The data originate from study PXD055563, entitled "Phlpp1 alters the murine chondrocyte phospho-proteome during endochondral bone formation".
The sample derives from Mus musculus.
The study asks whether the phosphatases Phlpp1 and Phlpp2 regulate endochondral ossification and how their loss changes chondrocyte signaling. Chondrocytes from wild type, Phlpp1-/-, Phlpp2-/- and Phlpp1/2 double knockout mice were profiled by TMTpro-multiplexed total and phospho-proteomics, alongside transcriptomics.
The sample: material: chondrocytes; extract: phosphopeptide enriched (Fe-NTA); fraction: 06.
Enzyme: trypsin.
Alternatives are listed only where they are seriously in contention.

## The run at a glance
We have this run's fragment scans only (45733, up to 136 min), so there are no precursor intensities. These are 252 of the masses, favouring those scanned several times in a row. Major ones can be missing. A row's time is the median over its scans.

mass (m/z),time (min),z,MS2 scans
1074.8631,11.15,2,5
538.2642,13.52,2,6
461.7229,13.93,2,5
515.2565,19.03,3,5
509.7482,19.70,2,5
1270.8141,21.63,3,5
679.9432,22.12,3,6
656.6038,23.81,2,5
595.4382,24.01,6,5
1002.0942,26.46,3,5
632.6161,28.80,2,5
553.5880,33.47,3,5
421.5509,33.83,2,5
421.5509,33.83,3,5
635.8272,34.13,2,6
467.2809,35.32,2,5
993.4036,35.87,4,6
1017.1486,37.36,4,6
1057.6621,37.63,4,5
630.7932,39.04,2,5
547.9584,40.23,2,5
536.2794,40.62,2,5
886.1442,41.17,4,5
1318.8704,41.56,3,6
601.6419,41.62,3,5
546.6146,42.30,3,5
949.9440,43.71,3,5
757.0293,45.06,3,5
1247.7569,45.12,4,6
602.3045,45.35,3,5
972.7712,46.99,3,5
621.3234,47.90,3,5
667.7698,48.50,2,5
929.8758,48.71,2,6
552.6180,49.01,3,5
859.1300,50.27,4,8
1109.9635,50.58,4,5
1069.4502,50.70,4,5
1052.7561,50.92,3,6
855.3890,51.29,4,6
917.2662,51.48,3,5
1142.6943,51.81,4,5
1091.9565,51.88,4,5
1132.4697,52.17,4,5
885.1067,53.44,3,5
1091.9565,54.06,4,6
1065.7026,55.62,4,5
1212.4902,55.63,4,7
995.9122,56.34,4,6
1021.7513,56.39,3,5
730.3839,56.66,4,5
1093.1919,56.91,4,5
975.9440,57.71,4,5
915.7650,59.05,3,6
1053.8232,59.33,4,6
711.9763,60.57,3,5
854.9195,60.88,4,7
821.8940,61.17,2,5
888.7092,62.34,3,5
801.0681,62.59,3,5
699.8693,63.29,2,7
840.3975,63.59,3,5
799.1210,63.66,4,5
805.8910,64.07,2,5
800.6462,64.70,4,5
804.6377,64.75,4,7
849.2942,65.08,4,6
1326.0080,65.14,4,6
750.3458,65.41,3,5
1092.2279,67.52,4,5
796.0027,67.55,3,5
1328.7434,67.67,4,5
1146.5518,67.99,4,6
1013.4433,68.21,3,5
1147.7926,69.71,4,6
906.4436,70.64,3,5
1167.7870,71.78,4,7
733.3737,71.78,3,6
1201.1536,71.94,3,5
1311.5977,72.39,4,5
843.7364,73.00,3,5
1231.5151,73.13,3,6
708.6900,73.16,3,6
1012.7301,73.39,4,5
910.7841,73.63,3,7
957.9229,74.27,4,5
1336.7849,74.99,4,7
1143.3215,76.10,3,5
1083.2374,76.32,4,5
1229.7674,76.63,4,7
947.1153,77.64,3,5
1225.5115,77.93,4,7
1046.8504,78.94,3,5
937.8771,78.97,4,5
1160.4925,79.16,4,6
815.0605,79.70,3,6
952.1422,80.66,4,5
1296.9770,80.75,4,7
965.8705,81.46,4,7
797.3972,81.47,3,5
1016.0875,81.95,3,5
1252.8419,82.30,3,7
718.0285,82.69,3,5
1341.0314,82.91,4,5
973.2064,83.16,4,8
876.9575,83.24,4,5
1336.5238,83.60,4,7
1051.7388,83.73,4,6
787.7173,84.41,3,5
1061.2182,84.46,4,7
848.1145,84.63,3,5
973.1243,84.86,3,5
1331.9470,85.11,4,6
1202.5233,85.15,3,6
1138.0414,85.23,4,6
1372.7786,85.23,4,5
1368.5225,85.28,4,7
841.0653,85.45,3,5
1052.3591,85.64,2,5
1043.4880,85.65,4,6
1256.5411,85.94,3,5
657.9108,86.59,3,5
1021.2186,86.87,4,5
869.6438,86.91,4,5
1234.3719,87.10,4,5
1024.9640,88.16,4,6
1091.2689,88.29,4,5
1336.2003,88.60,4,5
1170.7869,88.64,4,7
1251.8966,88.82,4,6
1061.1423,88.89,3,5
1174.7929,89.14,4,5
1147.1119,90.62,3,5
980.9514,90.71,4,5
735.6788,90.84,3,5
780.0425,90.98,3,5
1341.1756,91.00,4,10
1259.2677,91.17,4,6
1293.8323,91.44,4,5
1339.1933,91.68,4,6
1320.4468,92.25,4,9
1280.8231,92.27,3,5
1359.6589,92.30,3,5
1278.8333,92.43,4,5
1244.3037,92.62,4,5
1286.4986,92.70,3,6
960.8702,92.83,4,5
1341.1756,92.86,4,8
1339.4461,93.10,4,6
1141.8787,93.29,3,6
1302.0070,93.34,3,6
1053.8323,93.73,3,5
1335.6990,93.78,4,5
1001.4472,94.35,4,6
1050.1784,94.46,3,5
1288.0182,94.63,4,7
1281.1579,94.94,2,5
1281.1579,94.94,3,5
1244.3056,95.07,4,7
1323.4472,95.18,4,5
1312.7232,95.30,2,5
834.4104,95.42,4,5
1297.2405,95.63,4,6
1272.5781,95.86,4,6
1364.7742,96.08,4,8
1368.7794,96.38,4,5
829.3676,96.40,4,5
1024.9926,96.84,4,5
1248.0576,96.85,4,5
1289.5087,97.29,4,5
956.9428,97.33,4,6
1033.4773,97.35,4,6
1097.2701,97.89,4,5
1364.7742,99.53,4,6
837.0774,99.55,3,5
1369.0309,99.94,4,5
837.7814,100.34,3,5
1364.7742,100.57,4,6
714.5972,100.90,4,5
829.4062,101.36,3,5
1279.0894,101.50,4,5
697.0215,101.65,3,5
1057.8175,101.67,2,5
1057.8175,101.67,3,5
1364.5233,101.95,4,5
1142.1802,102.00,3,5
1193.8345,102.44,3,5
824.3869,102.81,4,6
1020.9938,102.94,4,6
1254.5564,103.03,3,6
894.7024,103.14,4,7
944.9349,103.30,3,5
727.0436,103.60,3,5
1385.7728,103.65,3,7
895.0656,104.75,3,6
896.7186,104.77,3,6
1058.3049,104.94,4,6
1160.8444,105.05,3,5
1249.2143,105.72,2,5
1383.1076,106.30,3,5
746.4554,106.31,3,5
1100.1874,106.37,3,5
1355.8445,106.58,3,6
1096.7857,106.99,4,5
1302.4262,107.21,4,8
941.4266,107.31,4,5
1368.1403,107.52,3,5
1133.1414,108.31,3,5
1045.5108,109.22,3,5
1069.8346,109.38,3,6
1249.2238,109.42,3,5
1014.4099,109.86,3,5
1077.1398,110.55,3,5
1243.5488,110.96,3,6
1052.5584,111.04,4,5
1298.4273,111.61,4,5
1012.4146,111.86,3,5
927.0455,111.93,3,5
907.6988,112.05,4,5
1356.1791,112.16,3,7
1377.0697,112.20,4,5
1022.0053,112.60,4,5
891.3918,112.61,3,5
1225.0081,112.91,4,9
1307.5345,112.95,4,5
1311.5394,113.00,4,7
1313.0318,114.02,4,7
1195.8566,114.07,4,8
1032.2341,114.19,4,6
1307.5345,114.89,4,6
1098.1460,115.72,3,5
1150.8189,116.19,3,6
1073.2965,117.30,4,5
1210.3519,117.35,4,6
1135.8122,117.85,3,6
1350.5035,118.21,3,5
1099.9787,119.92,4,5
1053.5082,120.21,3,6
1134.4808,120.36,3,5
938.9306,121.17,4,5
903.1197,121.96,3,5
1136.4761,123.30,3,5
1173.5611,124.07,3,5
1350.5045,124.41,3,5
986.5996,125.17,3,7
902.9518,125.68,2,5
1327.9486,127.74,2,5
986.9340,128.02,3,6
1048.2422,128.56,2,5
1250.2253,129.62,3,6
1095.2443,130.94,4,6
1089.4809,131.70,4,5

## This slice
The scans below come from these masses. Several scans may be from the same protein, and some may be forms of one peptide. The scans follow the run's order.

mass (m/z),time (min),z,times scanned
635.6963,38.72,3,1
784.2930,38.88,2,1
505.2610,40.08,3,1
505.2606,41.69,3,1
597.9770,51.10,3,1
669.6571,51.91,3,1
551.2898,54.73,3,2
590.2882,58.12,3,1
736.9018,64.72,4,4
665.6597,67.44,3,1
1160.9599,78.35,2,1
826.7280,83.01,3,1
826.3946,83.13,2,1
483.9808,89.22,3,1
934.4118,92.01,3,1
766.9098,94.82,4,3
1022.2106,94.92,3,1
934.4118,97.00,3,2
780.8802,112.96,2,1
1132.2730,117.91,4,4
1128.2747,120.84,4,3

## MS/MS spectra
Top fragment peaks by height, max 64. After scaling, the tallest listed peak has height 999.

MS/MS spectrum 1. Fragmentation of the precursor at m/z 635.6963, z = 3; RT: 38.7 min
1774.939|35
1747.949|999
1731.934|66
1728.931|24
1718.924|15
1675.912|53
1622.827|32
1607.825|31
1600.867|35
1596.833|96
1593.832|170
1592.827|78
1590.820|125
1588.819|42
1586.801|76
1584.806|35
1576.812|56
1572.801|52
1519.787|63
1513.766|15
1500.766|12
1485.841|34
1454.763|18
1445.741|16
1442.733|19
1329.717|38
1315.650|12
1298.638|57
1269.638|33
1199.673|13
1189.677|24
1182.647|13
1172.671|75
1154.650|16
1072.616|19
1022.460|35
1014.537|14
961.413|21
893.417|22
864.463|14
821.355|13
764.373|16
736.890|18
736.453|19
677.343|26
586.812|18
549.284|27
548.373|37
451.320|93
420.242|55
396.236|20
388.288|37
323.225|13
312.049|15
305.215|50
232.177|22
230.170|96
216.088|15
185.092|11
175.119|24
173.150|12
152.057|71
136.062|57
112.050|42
What it could be:
1. [+304.2071]-DEQSEEK[+304.2071]K[+304.2071] (prob. 0.90)
From: Myosin-9 (Myh9, Q8VDD5)
Peaks accounted for:
y1+ +K[+304.2071] 451.320
y7+ 1485.841
b1+ +[+304.2071]-D 420.242
b2+ +E 549.284
b3+ +Q 677.343
b4+ +S 764.373
b5+ +E 893.417
b6+ +E 1022.460
b7+ +K[+304.2071] 1454.763
cleaved tag 305.215

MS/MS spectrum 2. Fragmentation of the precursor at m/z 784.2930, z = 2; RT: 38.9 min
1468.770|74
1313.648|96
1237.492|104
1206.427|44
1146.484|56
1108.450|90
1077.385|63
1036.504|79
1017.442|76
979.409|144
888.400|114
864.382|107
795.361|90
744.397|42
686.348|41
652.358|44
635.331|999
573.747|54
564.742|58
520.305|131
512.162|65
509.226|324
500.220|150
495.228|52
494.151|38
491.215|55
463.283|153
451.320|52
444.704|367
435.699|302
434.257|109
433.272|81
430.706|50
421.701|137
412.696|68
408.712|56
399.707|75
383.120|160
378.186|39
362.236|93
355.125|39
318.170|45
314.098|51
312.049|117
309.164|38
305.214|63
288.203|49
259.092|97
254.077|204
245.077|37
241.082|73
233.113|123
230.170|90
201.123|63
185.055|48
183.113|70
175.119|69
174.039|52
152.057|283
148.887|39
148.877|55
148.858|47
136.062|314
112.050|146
What it could be:
1. [+304.2071]-GTGDC[+57.0215]S[+79.9663]DEEVD (prob. 0.99)
From: Myosin-9 (Myh9, Q8VDD5)
Peaks accounted for:
y2+ +VD 233.113
b1+ +[+304.2071]-G 362.236
b2+ +T 463.283
b3+ +G 520.305
b4+ +D 635.331
b5+ +C[+57.0215] 795.361
b7+ +S[+79.9663]D 1077.385
b8+ +E 1206.427
b6-H3PO4+ 864.382
b7-H3PO4+ 979.409
b8-H3PO4+ 1108.450
b9-H3PO4+ 1237.492
cleaved tag 305.214

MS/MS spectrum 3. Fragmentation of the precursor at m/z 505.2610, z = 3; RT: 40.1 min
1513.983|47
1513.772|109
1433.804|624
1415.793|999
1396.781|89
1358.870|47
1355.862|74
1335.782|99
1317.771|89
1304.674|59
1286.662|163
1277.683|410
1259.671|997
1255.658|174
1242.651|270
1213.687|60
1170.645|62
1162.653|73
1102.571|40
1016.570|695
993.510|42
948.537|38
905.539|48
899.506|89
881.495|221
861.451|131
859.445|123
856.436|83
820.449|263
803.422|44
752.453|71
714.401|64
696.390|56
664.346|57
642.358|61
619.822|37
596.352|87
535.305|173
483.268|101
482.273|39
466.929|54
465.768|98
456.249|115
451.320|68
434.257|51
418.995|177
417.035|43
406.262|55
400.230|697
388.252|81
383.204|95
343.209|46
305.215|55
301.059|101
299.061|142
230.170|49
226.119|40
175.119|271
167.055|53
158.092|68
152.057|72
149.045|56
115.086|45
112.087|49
What it could be:
1. [+304.2071]-TEERLT[+79.9663]PGAR (prob. 0.99)
From: Tensin-3 (Tns3, Q5SSZ5)
Peaks accounted for:
y1+ +R 175.119
y4+ +PGA 400.230
b1+ +[+304.2071]-T 406.262
b2+ +E 535.305
b3+ +E 664.346
b4+ +R 820.449
y1-NH3+ 158.092
y4-NH3+ 383.204
y5-H3PO4+ 483.268
y6-H3PO4+ 596.352
y7-H3PO4+ 752.453
y8-H3PO4+ 881.495
b4-NH3+ 803.422
b6-H3PO4+ 1016.570
b8-H3PO4+ 1170.645
parent+ 1513.772
internal PGA 226.119
imm(R-NH3) 112.087
cleaved tag 305.215

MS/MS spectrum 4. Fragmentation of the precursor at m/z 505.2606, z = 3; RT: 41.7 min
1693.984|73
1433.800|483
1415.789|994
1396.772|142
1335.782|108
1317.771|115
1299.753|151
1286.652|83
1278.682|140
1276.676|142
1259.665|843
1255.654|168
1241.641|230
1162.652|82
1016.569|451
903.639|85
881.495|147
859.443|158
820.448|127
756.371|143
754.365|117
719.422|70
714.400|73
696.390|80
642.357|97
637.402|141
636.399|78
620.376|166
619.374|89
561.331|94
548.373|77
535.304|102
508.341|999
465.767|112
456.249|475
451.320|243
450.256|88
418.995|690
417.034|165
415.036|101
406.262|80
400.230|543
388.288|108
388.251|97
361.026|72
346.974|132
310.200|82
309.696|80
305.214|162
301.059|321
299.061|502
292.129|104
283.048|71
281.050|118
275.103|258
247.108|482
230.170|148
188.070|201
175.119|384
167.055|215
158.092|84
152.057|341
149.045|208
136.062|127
Same precursor as scan 3, but 2 min later. Shared peaks include that scan's b1+, b2+, b4+, y1+ and y4+.
What it could be:
1. [+304.2071]-TEERLT[+79.9663]PGAR (prob. 0.90)
From: Tensin-3 (Tns3, Q5SSZ5)
Peaks accounted for:
y1+ +R 175.119
y4+ +PGA 400.230
b1+ +[+304.2071]-T 406.262
b2+ +E 535.304
b4+ +ER 820.448
y1-NH3+ 158.092
y8-H3PO4+ 881.495
b6-H3PO4+ 1016.569
cleaved tag 305.214

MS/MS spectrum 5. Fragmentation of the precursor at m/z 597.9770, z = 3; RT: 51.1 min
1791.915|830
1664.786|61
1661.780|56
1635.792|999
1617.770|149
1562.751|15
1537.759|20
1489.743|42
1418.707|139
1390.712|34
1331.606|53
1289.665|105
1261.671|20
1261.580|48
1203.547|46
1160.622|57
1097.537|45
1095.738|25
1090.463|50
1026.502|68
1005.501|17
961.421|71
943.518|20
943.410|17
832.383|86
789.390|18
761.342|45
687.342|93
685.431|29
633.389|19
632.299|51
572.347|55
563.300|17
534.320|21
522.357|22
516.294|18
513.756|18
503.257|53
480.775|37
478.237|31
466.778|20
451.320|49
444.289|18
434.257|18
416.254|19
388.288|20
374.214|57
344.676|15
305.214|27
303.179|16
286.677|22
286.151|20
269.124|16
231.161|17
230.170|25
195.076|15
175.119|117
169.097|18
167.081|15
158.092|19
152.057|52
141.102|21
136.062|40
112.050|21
What it could be:
1. [+304.2071]-RQLEEAEEEAQR (prob. 0.99)
From: Myosin-9 (Myh9, Q8VDD5)
Peaks accounted for:
y1+ +R 175.119
y2+ +Q 303.179
y3+ +A 374.214
y4+ +E 503.257
y5+ +E 632.299
y6+ +E 761.342
y7+ +A 832.383
y8+ +E 961.421
y9+ +E 1090.463
y10+ +L 1203.547
y11+ +Q 1331.606
b1++ +[+304.2071]-R 231.161
b4++ +QLE 416.254
b5++ +E 480.775
b6++ +A 516.294
b7+ +E 1160.622
b8+ +E 1289.665
b9+ +E 1418.707
b10+ +A 1489.743
y1-NH3+ 158.092
y2-NH3+ 286.151
y8-H2O+ 943.410
b2-NH3+ 572.347
b2-NH3++ 286.677
b3-NH3+ 685.431
b5-NH3+ 943.518
a8+ 1261.671
a9+ 1390.712
parent+ 1791.915
cleaved tag 305.214

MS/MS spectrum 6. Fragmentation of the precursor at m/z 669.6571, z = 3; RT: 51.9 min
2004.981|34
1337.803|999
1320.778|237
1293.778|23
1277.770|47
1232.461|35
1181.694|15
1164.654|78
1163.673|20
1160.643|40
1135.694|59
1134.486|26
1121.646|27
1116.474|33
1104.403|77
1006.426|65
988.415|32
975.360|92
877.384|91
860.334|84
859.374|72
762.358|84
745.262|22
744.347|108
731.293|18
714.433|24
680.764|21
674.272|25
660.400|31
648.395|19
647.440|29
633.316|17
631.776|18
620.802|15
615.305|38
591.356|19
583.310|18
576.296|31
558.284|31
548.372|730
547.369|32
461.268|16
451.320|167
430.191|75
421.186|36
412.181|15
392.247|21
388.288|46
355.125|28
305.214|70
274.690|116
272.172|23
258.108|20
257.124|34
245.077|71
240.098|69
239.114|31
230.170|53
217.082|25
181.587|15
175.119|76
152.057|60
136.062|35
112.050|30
What it could be:
1. [+304.2071]-SS[+79.9663]DGEDEQQVPK[+304.2071] (prob. 0.95)
From: Nuclear factor interleukin-3-regulated protein (Nfil3, O08750)
Peaks accounted for:
y1+ +K[+304.2071] 451.320
y2+ +P 548.372
y2++ 274.690
y3+ +V 647.440
b1+ +[+304.2071]-S 392.247
b3+ +S[+79.9663]D 674.272
b4+ +G 731.293
b5+ +E 860.334
b6+ +D 975.360
b7+ +E 1104.403
b8+ +Q 1232.461
b2-H3PO4+ 461.268
b3-H3PO4+ 576.296
b4-H3PO4+ 633.316
b5-H3PO4+ 762.358
b6-H3PO4+ 877.384
b7-H3PO4+ 1006.426
b8-H3PO4+ 1134.486
cleaved tag 305.214

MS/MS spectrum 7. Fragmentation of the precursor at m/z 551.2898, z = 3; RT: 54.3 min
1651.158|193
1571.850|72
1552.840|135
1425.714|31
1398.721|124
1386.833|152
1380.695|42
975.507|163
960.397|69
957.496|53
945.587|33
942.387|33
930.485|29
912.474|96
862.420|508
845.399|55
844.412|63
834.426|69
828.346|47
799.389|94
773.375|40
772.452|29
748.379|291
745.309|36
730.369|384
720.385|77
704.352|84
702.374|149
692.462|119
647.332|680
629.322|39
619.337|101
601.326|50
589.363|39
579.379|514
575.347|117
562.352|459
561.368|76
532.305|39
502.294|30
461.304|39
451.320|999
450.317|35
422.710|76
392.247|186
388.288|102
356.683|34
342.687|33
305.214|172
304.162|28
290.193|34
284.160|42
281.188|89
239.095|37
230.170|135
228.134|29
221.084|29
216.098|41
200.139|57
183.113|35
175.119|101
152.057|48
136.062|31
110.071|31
What it could be:
1. [+304.2071]-SAS[+79.9663]DTNLQK[+304.2071] (prob. 0.98)
From: Bridge-like lipid transfer protein family member 3B (Bltp3b, A2RSJ4)
Peaks accounted for:
y1+ +K[+304.2071] 451.320
y2+ +Q 579.379
y2++ 290.193
y3+ +L 692.462
b1+ +[+304.2071]-S 392.247
b4+ +AS[+79.9663]D 745.309
b6+ +TN 960.397
y2-H2O+ 561.368
y2-NH3+ 562.352
b3-H3PO4+ 532.305
b4-H3PO4+ 647.332
b5-H3PO4+ 748.379
b5-H2O+ 828.346
b6-H3PO4+ 862.420
b6-H2O+ 942.387
b7-H3PO4+ 975.507
internal NL-CO 200.139
internal TN 216.098
internal NL 228.134
cleaved tag 305.214

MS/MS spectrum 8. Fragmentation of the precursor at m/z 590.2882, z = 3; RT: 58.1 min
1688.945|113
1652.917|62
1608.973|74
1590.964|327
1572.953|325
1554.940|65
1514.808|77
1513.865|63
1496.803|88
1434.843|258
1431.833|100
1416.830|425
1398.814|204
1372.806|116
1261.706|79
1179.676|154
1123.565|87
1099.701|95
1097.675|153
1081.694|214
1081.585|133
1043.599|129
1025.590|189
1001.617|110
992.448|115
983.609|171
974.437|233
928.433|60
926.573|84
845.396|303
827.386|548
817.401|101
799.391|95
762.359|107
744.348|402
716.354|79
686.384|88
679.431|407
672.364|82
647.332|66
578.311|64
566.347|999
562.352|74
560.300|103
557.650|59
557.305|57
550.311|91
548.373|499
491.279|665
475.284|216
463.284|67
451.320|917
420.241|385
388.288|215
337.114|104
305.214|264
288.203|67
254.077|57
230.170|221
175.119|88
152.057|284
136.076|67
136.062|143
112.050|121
What it could be:
1. [+304.2071]-DASS[+79.9663]DTELDK[+304.2071] (prob. 0.75)
2. [+304.2071]-DASSDT[+79.9663]ELDK[+304.2071] (prob. 0.20)
The peaks do not settle the modification site.
From: Zinc finger protein ZFPM2 (Zfpm2, Q8CCH7)
Peaks accounted for, taking the likeliest candidate:
y1+ +K[+304.2071] 451.320
y2+ +D 566.347
y3+ +L 679.431
b1+ +[+304.2071]-D 420.241
b2+ +A 491.279
b3+ +S 578.311
b3-H2O+ 560.300
b4-H3PO4+ 647.332
b5-H3PO4+ 762.359
b7-H3PO4+ 992.448
a2+ 463.284
a3+ 550.311
cleaved tag 305.214

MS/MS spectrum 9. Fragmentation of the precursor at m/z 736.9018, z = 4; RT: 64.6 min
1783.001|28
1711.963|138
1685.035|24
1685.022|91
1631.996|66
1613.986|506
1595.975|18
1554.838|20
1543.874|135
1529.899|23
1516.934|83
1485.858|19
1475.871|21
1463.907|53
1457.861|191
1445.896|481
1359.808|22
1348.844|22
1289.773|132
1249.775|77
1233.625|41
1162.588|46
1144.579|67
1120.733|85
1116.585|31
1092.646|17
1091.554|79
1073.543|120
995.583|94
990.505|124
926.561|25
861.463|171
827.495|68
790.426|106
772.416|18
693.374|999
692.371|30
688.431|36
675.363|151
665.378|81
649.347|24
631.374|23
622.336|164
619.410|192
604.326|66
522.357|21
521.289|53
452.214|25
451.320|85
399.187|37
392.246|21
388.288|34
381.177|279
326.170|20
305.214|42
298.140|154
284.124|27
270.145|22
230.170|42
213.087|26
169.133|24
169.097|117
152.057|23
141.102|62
What it could be:
1. [+304.2071]-SETAPAETAAPAPVEK[+304.2071]S[+79.9663]PAK[+304.2071] (prob. 0.99)
From: Histone H1.5 (H1-5, P43276)
Peaks accounted for:
y1+ +K[+304.2071] 451.320
y2+ +A 522.357
y3+ +P 619.410
y8+ 1543.874
y10+ +PA 1711.963
y11+ +A 1783.001
b1+ +[+304.2071]-S 392.246
b2+ +E 521.289
b3+ +T 622.336
b4+ +A 693.374
b5+ +P 790.426
b6+ +A 861.463
b7+ +E 990.505
b8+ +T 1091.554
b9+ +A 1162.588
b10+ +A 1233.625
y4-H3PO4+ 688.431
y5-H3PO4+ 1120.733
y6-H3PO4+ 1249.775
y6-H2O++ 665.378
y7-H3PO4+ 1348.844
y8-H3PO4+ 1445.896
y9-H3PO4+ 1516.934
y10-H3PO4+ 1613.986
y11-H3PO4+ 1685.022
b3-H2O+ 604.326
b4-H2O+ 675.363
b5-H2O+ 772.416
b8-H2O+ 1073.543
b9-H2O+ 1144.579
internal AP-CO 141.102
internal AP 169.097
internal TAP 270.145
internal PAE 298.140
internal PVE 326.170
internal ETAP 399.187
internal PAPVEK[+304.2071] 926.561
cleaved tag 305.214

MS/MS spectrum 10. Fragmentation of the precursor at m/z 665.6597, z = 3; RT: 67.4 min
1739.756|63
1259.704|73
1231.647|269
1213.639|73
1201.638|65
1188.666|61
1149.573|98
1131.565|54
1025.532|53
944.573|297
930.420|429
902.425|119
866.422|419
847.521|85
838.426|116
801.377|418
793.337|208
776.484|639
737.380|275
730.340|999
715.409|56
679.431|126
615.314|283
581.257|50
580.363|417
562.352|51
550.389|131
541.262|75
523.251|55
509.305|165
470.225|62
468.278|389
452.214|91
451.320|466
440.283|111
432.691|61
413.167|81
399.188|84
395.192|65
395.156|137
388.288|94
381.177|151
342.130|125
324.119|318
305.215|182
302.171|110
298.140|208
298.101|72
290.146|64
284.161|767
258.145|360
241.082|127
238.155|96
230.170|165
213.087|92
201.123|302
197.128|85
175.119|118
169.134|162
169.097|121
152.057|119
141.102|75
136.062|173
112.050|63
What it could be:
1. [+42.0106]-SET[+79.9663]APAETAAPAPVEK[+304.2071] (prob. 0.50)
2. [+42.0106]-S[+79.9663]ETAPAETAAPAPVEK[+304.2071] (prob. 0.40)
3. [+42.0106]-SETAPAET[+79.9663]AAPAPVEK[+304.2071] (prob. 0.05)
The peaks do not settle the modification site.
From: Histone H1.5 (H1-5, P43276)
Peaks accounted for, taking the likeliest candidate:
y1+ +K[+304.2071] 451.320
y2+ +E 580.363
y3+ +V 679.431
y4+ +P 776.484
y5+ +A 847.521
y6+ +P 944.573
y2-H2O+ 562.352
b2-H2O+ 241.082
b3-H3PO4+ 342.130
b4-H3PO4+ 413.167
b6-H3PO4+ 581.257
internal PAE 298.140
internal PAET 399.188
internal PAETA 470.225
internal PAETAA 541.262
cleaved tag 305.215

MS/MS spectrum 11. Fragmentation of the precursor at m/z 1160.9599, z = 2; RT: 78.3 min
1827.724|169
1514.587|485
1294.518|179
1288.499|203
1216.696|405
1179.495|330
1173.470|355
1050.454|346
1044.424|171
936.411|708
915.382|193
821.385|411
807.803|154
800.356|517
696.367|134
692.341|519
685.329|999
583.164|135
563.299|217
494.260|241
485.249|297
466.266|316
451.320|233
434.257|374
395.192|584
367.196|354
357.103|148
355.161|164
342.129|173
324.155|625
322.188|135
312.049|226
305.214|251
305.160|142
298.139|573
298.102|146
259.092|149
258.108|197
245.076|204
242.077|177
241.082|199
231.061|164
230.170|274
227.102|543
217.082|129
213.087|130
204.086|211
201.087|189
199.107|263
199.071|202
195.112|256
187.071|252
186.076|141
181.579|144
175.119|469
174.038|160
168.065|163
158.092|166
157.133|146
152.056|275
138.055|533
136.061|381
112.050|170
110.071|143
What it could be:
1. [+304.2071]-EEEEDNEDDGS[+79.9663]DLGEALA (prob. 0.90)
From: Chromatin accessibility complex protein 1 (Chrac1, Q9JKP8)
Peaks accounted for:
b1+ +[+304.2071]-E 434.257
b2+ +E 563.299
b3+ +E 692.341
b4+ +E 821.385
b5+ +D 936.411
b6+ +N 1050.454
b7+ +E 1179.495
b8+ +D 1294.518
cleaved tag 305.214

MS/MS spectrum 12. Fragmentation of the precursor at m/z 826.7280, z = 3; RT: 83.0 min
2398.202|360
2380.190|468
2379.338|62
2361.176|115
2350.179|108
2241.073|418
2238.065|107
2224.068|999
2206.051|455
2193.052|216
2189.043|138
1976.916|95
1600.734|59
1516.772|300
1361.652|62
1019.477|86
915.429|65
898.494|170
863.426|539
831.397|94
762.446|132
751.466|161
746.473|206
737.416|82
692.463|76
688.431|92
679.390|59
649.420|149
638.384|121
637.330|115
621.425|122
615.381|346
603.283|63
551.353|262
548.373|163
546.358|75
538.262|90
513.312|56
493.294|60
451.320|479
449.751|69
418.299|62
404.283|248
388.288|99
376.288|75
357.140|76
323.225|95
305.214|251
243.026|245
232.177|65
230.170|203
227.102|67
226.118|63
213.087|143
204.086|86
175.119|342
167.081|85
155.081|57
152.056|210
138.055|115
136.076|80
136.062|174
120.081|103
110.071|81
What it could be:
1. [+304.2071]-VFPNPESERSS[+79.9663]PEVSFER selected as M+1 (prob. 0.80)
2. [+304.2071]-VFPNPESERS[+79.9663]SPEVSFER selected as M+1 (prob. 0.15)
The peaks do not settle the modification site.
From: Zinc finger protein ZFPM2 (Zfpm2, Q8CCH7)
Peaks accounted for, taking the likeliest candidate:
y1+ +R 175.119
y3++ +FE 226.118
y4+ +S 538.262
y5+ +V 637.330
y7+ +PE 863.426
b1+ +[+304.2071]-V 404.283
b2+ +F 551.353
b4+ +PN 762.446
y9-H3PO4+ 1019.477
b11-H3PO4+ 1516.772
a1+ 376.288
imm(F) 120.081
cleaved tag 305.214

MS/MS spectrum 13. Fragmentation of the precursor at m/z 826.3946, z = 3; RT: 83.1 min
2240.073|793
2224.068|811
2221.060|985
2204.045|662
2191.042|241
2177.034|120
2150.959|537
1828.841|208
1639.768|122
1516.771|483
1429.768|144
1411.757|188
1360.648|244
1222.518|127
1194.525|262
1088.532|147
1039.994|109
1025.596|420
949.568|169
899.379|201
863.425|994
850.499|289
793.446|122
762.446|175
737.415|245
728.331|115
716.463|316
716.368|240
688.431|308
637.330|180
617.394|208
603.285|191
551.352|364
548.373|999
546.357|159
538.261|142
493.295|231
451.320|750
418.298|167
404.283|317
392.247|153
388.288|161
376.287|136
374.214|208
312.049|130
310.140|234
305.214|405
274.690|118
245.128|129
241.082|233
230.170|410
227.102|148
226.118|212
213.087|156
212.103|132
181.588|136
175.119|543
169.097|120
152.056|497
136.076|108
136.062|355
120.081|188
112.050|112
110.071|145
What it could be:
1. [+304.2071]-VFPNPESERSS[+79.9663]PEVSFER (prob. 0.65)
2. [+304.2071]-VFPNPESERS[+79.9663]SPEVSFER (prob. 0.15)
3. [+304.2071]-VFPNPES[+79.9663]ERSSPEVSFER (prob. 0.10)
The peaks do not settle the modification site.
From: Zinc finger protein ZFPM2 (Zfpm2, Q8CCH7)
Peaks accounted for, taking the likeliest candidate:
y1+ +R 175.119
y3++ +FE 226.118
y4+ +S 538.261
y5+ +V 637.330
y7+ +PE 863.425
b1+ +[+304.2071]-V 404.283
b2+ +F 551.352
b4+ +PN 762.446
y16-H3PO4+ 1828.841
b11-H3PO4+ 1516.771
a1+ 376.287
imm(F) 120.081
cleaved tag 305.214

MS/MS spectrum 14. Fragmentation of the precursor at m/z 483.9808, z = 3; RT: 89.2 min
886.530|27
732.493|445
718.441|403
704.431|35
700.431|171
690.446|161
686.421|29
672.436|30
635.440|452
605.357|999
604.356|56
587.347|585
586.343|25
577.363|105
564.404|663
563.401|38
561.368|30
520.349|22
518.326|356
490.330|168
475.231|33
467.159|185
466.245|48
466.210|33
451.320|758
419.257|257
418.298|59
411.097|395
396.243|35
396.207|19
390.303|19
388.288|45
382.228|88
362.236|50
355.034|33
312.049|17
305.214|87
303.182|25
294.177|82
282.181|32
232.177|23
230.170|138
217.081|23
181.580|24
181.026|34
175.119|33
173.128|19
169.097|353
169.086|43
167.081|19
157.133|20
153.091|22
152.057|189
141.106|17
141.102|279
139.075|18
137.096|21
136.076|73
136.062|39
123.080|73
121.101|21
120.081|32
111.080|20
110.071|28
What it could be:
1. [+304.2071]-GGVSLPALK[+304.2071] (prob. 0.99)
From: Histone H1.5 (H1-5, P43276)
Peaks accounted for:
y1+ +K[+304.2071] 451.320
y2+ +L 564.404
y3+ +A 635.440
y4+ +P 732.493
b1+ +[+304.2071]-G 362.236
b2+ +G 419.257
b3+ +V 518.326
b4+ +S 605.357
b5+ +L 718.441
b7+ +PA 886.530
b4-H2O+ 587.347
b5-H2O+ 700.431
a3+ 490.330
a4+ 577.363
a5+ 690.446
internal PA-CO 141.102
internal PA 169.097
internal LPA 282.181
cleaved tag 305.214

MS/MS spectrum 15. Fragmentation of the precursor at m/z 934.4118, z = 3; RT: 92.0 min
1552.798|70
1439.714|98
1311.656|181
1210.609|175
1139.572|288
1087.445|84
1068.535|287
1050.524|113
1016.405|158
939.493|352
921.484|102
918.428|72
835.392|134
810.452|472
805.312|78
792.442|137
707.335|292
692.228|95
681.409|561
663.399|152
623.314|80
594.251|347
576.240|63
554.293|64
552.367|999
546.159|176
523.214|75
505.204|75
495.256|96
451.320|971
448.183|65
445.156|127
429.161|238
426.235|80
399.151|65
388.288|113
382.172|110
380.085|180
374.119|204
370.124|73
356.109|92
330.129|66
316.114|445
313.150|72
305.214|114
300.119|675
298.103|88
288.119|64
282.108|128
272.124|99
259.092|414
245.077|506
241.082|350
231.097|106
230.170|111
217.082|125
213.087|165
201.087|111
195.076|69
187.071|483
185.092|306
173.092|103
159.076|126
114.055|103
What it could be:
1. [+42.0106]-AADEEPDS[+79.9663]PSGALQTAAEEEETK[+304.2071] (prob. 0.85)
2. [+42.0106]-AADEEPDSPS[+79.9663]GALQTAAEEEETK[+304.2071] (prob. 0.10)
The peaks do not settle the modification site.
From: Probable ATP-dependent RNA helicase DDX47 (Ddx47, Q9CWX9)
Peaks accounted for, taking the likeliest candidate:
y1+ +K[+304.2071] 451.320
y2+ +T 552.367
y3+ +E 681.409
y4+ +E 810.452
y5+ +E 939.493
y6+ +E 1068.535
y7+ +A 1139.572
y8+ +A 1210.609
y9+ +T 1311.656
y10+ +Q 1439.714
y11+ +L 1552.798
b1+ +[+42.0106]-A 114.055
b2+ +A 185.092
b3+ +D 300.119
b4+ +E 429.161
y3-H2O+ 663.399
y4-H2O+ 792.442
y5-H2O+ 921.484
y6-H2O+ 1050.524
b3-H2O+ 282.108
a3+ 272.124
internal AD-CO 159.076
internal TA 173.092
internal AD 187.071
internal AE 201.087
internal PD 213.087
internal DE-CO 217.082
internal ET 231.097
internal EE-H2O 241.082
internal DE 245.077
internal EE 259.092
internal ADE-H2O 298.103
internal PSGA 313.150
internal ADE 316.114
internal AEE 330.129
internal DEE-H2O 356.109
internal DEE 374.119
internal PDS[+79.9663] 380.085
internal PSGAL 426.235
internal ADEE 445.156
internal PSGALQ 554.293
cleaved tag 305.214

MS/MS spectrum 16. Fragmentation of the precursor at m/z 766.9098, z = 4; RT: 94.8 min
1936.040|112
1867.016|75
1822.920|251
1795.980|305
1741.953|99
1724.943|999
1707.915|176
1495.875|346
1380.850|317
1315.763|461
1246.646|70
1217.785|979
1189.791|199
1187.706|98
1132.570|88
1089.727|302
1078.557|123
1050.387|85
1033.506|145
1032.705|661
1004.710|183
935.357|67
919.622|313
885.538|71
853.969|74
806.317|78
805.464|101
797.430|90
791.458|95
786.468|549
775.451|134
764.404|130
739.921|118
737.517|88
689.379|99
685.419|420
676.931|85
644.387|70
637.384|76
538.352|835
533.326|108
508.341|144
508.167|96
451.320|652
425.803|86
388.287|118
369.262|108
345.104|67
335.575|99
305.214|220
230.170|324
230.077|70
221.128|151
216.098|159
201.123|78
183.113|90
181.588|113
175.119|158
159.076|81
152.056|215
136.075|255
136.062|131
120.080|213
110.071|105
What it could be:
1. [+304.2071]-K[+304.2071]LS[+79.9663]IGQYDNDAASQVTFSK[+304.2071] (prob. 0.99)
From: Tensin-3 (Tns3, Q5SSZ5)
Peaks accounted for:
y1+ +K[+304.2071] 451.320
y2+ +S 538.352
y3+ +F 685.419
y4+ +T 786.468
y5+ +V 885.538
b1+ +[+304.2071]-K[+304.2071] 737.517
b1++ 369.262
b2++ +L 425.803
b5+ +S[+79.9663]IG 1187.706
b6+ +Q 1315.763
b7++ +Y 739.921
b8++ +D 797.430
b10+ +ND 1822.920
b3-H3PO4+ 919.622
b4-H3PO4+ 1032.705
b5-H3PO4+ 1089.727
b6-H3PO4+ 1217.785
b7-H3PO4+ 1380.850
b8-H3PO4+ 1495.875
b9-H3PO4++ 805.464
b10-H3PO4+ 1724.943
b11-H3PO4+ 1795.980
b12-H3PO4+ 1867.016
internal AS 159.076
internal VT-H2O 183.113
internal VT 201.123
internal SQ 216.098
internal DN 230.077
internal DND 345.104
internal YDND 508.167
imm(F) 120.080
imm(Y) 136.075
cleaved tag 305.214

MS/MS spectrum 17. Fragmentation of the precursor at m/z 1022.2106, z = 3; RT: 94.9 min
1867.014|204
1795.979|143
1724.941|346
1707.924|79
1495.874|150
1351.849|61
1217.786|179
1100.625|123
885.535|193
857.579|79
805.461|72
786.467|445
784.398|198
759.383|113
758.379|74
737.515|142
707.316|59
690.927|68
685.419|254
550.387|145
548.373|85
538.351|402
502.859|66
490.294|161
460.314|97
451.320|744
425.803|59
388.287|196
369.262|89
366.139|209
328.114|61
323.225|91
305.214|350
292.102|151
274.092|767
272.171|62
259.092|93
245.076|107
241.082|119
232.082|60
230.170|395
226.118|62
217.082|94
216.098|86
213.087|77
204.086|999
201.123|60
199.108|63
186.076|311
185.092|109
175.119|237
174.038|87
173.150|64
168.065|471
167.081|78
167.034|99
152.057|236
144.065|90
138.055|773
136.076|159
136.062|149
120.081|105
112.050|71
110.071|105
The same neutral mass as scan 16, in a different charge state and at about the same time. The peaks in common include that scan's b1+, b1++, b2++, y1+, y2+, y3+, y4+ and y5+.
What it could be:
1. [+304.2071]-K[+304.2071]LS[+79.9663]IGQYDNDAASQVTFSK[+304.2071] (prob. 0.99)
From: Tensin-3 (Tns3, Q5SSZ5)
Peaks accounted for:
y1+ +K[+304.2071] 451.320
y2+ +S 538.351
y3+ +F 685.419
y4+ +T 786.467
y5+ +V 885.535
y7+ +SQ 1100.625
b1+ +[+304.2071]-K[+304.2071] 737.515
b1++ 369.262
b2++ +L 425.803
b3-H3PO4++ 460.314
b6-H3PO4+ 1217.786
b7-H3PO4++ 690.927
b8-H3PO4+ 1495.874
b9-H3PO4++ 805.461
b10-H3PO4+ 1724.941
b11-H3PO4+ 1795.979
b12-H3PO4+ 1867.014
imm(F) 120.081
imm(Y) 136.076
cleaved tag 305.214

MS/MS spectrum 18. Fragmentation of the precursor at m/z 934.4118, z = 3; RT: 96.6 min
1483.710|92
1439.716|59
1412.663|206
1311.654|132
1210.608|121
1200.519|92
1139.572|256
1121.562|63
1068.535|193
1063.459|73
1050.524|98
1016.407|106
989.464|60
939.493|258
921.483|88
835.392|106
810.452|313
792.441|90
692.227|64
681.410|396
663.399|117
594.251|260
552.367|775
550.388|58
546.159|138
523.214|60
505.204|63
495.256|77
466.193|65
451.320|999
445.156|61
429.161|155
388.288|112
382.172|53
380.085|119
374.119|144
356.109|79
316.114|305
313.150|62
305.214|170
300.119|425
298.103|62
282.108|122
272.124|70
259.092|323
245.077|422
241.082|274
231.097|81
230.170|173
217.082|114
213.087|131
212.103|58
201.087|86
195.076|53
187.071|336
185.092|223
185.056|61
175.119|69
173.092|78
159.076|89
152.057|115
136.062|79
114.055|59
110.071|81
The same precursor as scan 15, but 5 min later. Shared peaks include scan 15's y3+, y4+, y5+, y6+, y7+, y8+, y9+ and y10+.
What it could be:
1. [+42.0106]-AADEEPDS[+79.9663]PSGALQTAAEEEETK[+304.2071] (prob. 0.85)
2. [+42.0106]-AADEEPDSPS[+79.9663]GALQTAAEEEETK[+304.2071] (prob. 0.15)
The peaks do not settle the modification site.
From: Probable ATP-dependent RNA helicase DDX47 (Ddx47, Q9CWX9)
Peaks accounted for, taking the likeliest candidate:
y1+ +K[+304.2071] 451.320
y2+ +T 552.367
y3+ +E 681.410
y4+ +E 810.452
y5+ +E 939.493
y6+ +E 1068.535
y7+ +A 1139.572
y8+ +A 1210.608
y9+ +T 1311.654
y10+ +Q 1439.716
b1+ +[+42.0106]-A 114.055
b2+ +A 185.092
b3+ +D 300.119
b4+ +E 429.161
y3-H2O+ 663.399
y4-H2O+ 792.441
y5-H2O+ 921.483
y6-H2O+ 1050.524
y7-H2O+ 1121.562
b3-H2O+ 282.108
a3+ 272.124
internal AD-CO 159.076
internal TA 173.092
internal AD 187.071
internal AE 201.087
internal PD 213.087
internal DE-CO 217.082
internal ET 231.097
internal EE-H2O 241.082
internal DE 245.077
internal EE 259.092
internal ADE-H2O 298.103
internal PSGA 313.150
internal ADE 316.114
internal DEE-H2O 356.109
internal DEE 374.119
internal PDS[+79.9663] 380.085
internal ADEE 445.156
cleaved tag 305.214

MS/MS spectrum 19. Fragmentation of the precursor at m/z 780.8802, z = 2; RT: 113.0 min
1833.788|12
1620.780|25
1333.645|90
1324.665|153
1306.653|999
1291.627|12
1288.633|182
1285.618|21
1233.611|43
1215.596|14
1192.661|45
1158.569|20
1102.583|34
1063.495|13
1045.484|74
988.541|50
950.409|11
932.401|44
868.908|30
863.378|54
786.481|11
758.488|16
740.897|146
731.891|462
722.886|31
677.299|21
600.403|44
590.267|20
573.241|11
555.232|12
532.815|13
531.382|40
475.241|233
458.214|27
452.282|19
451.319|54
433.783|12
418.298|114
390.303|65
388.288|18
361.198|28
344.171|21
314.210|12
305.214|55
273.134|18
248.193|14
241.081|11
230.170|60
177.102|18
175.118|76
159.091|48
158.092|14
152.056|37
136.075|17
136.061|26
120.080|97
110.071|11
What it could be:
1. [+304.2071]-LLS[+79.9663]WSDNWR (prob. 0.99)
From: 5'(3')-deoxyribonucleotidase, cytosolic type (Nt5c, Q9JM14)
Peaks accounted for:
y1+ +R 175.118
y2+ +W 361.198
y3+ +N 475.241
y4+ +D 590.267
y5+ +S 677.299
y6+ +W 863.378
b1+ +[+304.2071]-L 418.298
b2+ +L 531.382
y1-NH3+ 158.092
y2-NH3+ 344.171
y3-NH3+ 458.214
y4-NH3+ 573.241
y7-H3PO4+ 932.401
y8-H3PO4+ 1045.484
b3-H3PO4+ 600.403
b4-H3PO4+ 786.481
b6-H3PO4+ 988.541
b7-H3PO4+ 1102.583
a1+ 390.303
parent-H3PO4++ 731.891
imm(W) 159.091
cleaved tag 305.214

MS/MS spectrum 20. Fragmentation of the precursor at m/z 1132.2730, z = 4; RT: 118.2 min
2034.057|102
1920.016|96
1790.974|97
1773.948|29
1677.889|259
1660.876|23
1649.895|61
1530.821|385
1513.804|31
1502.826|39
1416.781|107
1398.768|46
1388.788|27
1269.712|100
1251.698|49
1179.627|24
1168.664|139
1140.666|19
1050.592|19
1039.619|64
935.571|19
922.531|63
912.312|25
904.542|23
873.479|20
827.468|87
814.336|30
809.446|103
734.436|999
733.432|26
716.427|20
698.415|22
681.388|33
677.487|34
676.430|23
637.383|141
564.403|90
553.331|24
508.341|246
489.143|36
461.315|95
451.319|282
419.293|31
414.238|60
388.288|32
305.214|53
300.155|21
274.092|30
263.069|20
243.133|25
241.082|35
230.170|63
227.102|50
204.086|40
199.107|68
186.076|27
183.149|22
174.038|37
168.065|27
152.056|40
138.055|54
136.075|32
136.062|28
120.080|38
What it could be:
1. [+304.2071]-RPPGDVLETFNFLENADDS[+79.9663]DEEENDM[+15.9949]IEGIPEGK[+304.2071] (prob. 0.90)
From: Striatin-3 (Strn3, Q9ERG2)
Peaks accounted for:
y1+ +K[+304.2071] 451.319
y2+ +G 508.341
y3+ +E 637.383
y4+ +P 734.436
y6+ +GI 904.542
b1+ +[+304.2071]-R 461.315
b5+ 827.468
b5++ 414.238
b7+ +VL 1039.619
b8+ +E 1168.664
b9+ +T 1269.712
b10+ +F 1416.781
b11+ +N 1530.821
b12+ +F 1677.889
b13+ +L 1790.974
b14+ +E 1920.016
b15+ +N 2034.057
y4-H2O+ 716.427
b9-H2O+ 1251.698
b10-H2O+ 1398.768
b11-NH3+ 1513.804
b12-NH3+ 1660.876
b13-NH3+ 1773.948
a8+ 1140.666
a10+ 1388.788
a11+ 1502.826
a12+ 1649.895
internal PE-CO 199.107
internal PE 227.102
internal LE 243.133
internal DM[+15.9949] 263.069
internal IEG 300.155
imm(F) 120.080
cleaved tag 305.214

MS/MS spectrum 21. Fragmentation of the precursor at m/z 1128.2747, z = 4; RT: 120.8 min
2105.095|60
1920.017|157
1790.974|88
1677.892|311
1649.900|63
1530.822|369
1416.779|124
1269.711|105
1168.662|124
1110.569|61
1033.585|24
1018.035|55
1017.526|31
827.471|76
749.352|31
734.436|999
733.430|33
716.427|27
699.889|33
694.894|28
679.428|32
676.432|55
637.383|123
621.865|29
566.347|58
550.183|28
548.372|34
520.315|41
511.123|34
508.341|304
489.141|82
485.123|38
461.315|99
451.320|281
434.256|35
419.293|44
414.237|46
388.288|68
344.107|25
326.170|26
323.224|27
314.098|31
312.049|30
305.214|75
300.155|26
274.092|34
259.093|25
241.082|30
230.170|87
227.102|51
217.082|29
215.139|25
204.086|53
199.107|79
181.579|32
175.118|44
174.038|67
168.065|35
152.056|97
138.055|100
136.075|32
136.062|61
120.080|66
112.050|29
Relative to scan 20, the neutral mass is about 15.99 Da lighter. Recurring here: scan 20's b11+, b12+, b13+, b14+, y1+, y2+, y3+ and y4+.
What it could be:
1. [+304.2071]-RPPGDVLETFNFLENADDS[+79.9663]DEEENDMIEGIPEGK[+304.2071] (prob. 0.99)
From: Striatin-3 (Strn3, Q9ERG2)
Peaks accounted for:
y1+ +K[+304.2071] 451.320
y2+ +G 508.341
y3+ +E 637.383
y4+ +P 734.436
y7+ +EGI 1033.585
b1+ +[+304.2071]-R 461.315
b5+ 827.471
b5++ 414.237
b7++ +VL 520.315
b8+ +E 1168.662
b9+ +T 1269.711
b10+ +F 1416.779
b11+ +N 1530.822
b12+ +F 1677.892
b13+ +L 1790.974
b14+ +E 1920.017
b15++ +N 1017.526
b16+ +A 2105.095
b17++ +D 1110.569
y4-H2O+ 716.427
b10-H2O++ 699.889
a12+ 1649.900
internal PE-CO 199.107
internal PE 227.102
internal EE-H2O 241.082
internal EE 259.093
internal IEG 300.155
imm(F) 120.080
cleaved tag 305.214
b15++ isotope 1018.035

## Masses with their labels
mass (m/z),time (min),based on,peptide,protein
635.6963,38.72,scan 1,[+304.2071]-DEQSEEK[+304.2071]K[+304.2071],Myh9
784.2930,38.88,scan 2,[+304.2071]-GTGDC[+57.0215]S[+79.9663]DEEVD,Myh9
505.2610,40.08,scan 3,[+304.2071]-TEERLT[+79.9663]PGAR,Tns3
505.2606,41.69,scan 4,[+304.2071]-TEERLT[+79.9663]PGAR,Tns3
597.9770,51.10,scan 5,[+304.2071]-RQLEEAEEEAQR,Myh9
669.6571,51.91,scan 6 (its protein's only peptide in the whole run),[+304.2071]-SS[+79.9663]DGEDEQQVPK[+304.2071],Nfil3 (rests on one peptide)
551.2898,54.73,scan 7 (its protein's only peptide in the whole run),[+304.2071]-SAS[+79.9663]DTNLQK[+304.2071],Bltp3b (rests on one peptide)
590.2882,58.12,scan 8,[+304.2071]-DASS[+79.9663]DTELDK[+304.2071] (site uncertain),Zfpm2
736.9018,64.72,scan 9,[+304.2071]-SETAPAETAAPAPVEK[+304.2071]S[+79.9663]PAK[+304.2071],H1-5
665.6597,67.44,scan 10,[+42.0106]-SET[+79.9663]APAETAAPAPVEK[+304.2071] (site uncertain),H1-5
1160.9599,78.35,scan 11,[+304.2071]-EEEEDNEDDGS[+79.9663]DLGEALA,Chrac1
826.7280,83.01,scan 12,[+304.2071]-VFPNPESERSS[+79.9663]PEVSFER selected as M+1 (site uncertain),Zfpm2
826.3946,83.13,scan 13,[+304.2071]-VFPNPESERSS[+79.9663]PEVSFER (site uncertain),Zfpm2
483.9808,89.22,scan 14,[+304.2071]-GGVSLPALK[+304.2071],H1-5
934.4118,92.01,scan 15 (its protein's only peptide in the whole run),[+42.0106]-AADEEPDS[+79.9663]PSGALQTAAEEEETK[+304.2071] (site uncertain),Ddx47 (rests on one peptide)
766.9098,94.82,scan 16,[+304.2071]-K[+304.2071]LS[+79.9663]IGQYDNDAASQVTFSK[+304.2071],Tns3
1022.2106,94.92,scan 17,[+304.2071]-K[+304.2071]LS[+79.9663]IGQYDNDAASQVTFSK[+304.2071],Tns3
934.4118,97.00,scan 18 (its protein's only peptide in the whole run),[+42.0106]-AADEEPDS[+79.9663]PSGALQTAAEEEETK[+304.2071] (site uncertain),Ddx47 (rests on one peptide)
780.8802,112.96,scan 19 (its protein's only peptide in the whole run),[+304.2071]-LLS[+79.9663]WSDNWR,Nt5c (rests on one peptide)
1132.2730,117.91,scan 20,[+304.2071]-RPPGDVLETFNFLENADDS[+79.9663]DEEENDM[+15.9949]IEGIPEGK[+304.2071],Strn3
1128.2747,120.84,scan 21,[+304.2071]-RPPGDVLETFNFLENADDS[+79.9663]DEEENDMIEGIPEGK[+304.2071],Strn3

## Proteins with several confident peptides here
- Scans 1, 2 and 5: 3 peptides of Myosin-9 (Myh9, Q8VDD5). These scans cover residues 1577-1584, 1877-1888 and 1938-1948 of its 1960 residues.
- Scans 3, 4, 16 and 17: 2 peptides of Tensin-3 (Tns3, Q5SSZ5). These scans cover residues 405-414 and 767-785 of its 1440 residues.
- Scans 8, 12 and 13: 2 peptides of Zinc finger protein ZFPM2 (Zfpm2, Q8CCH7). These scans cover residues 431-440 and 894-911 of its 1151 residues.
- Scans 9, 10 and 14: 3 peptides of Histone H1.5 (H1-5, P43276). These scans cover residues 2-21 and 55-63 of its 223 residues.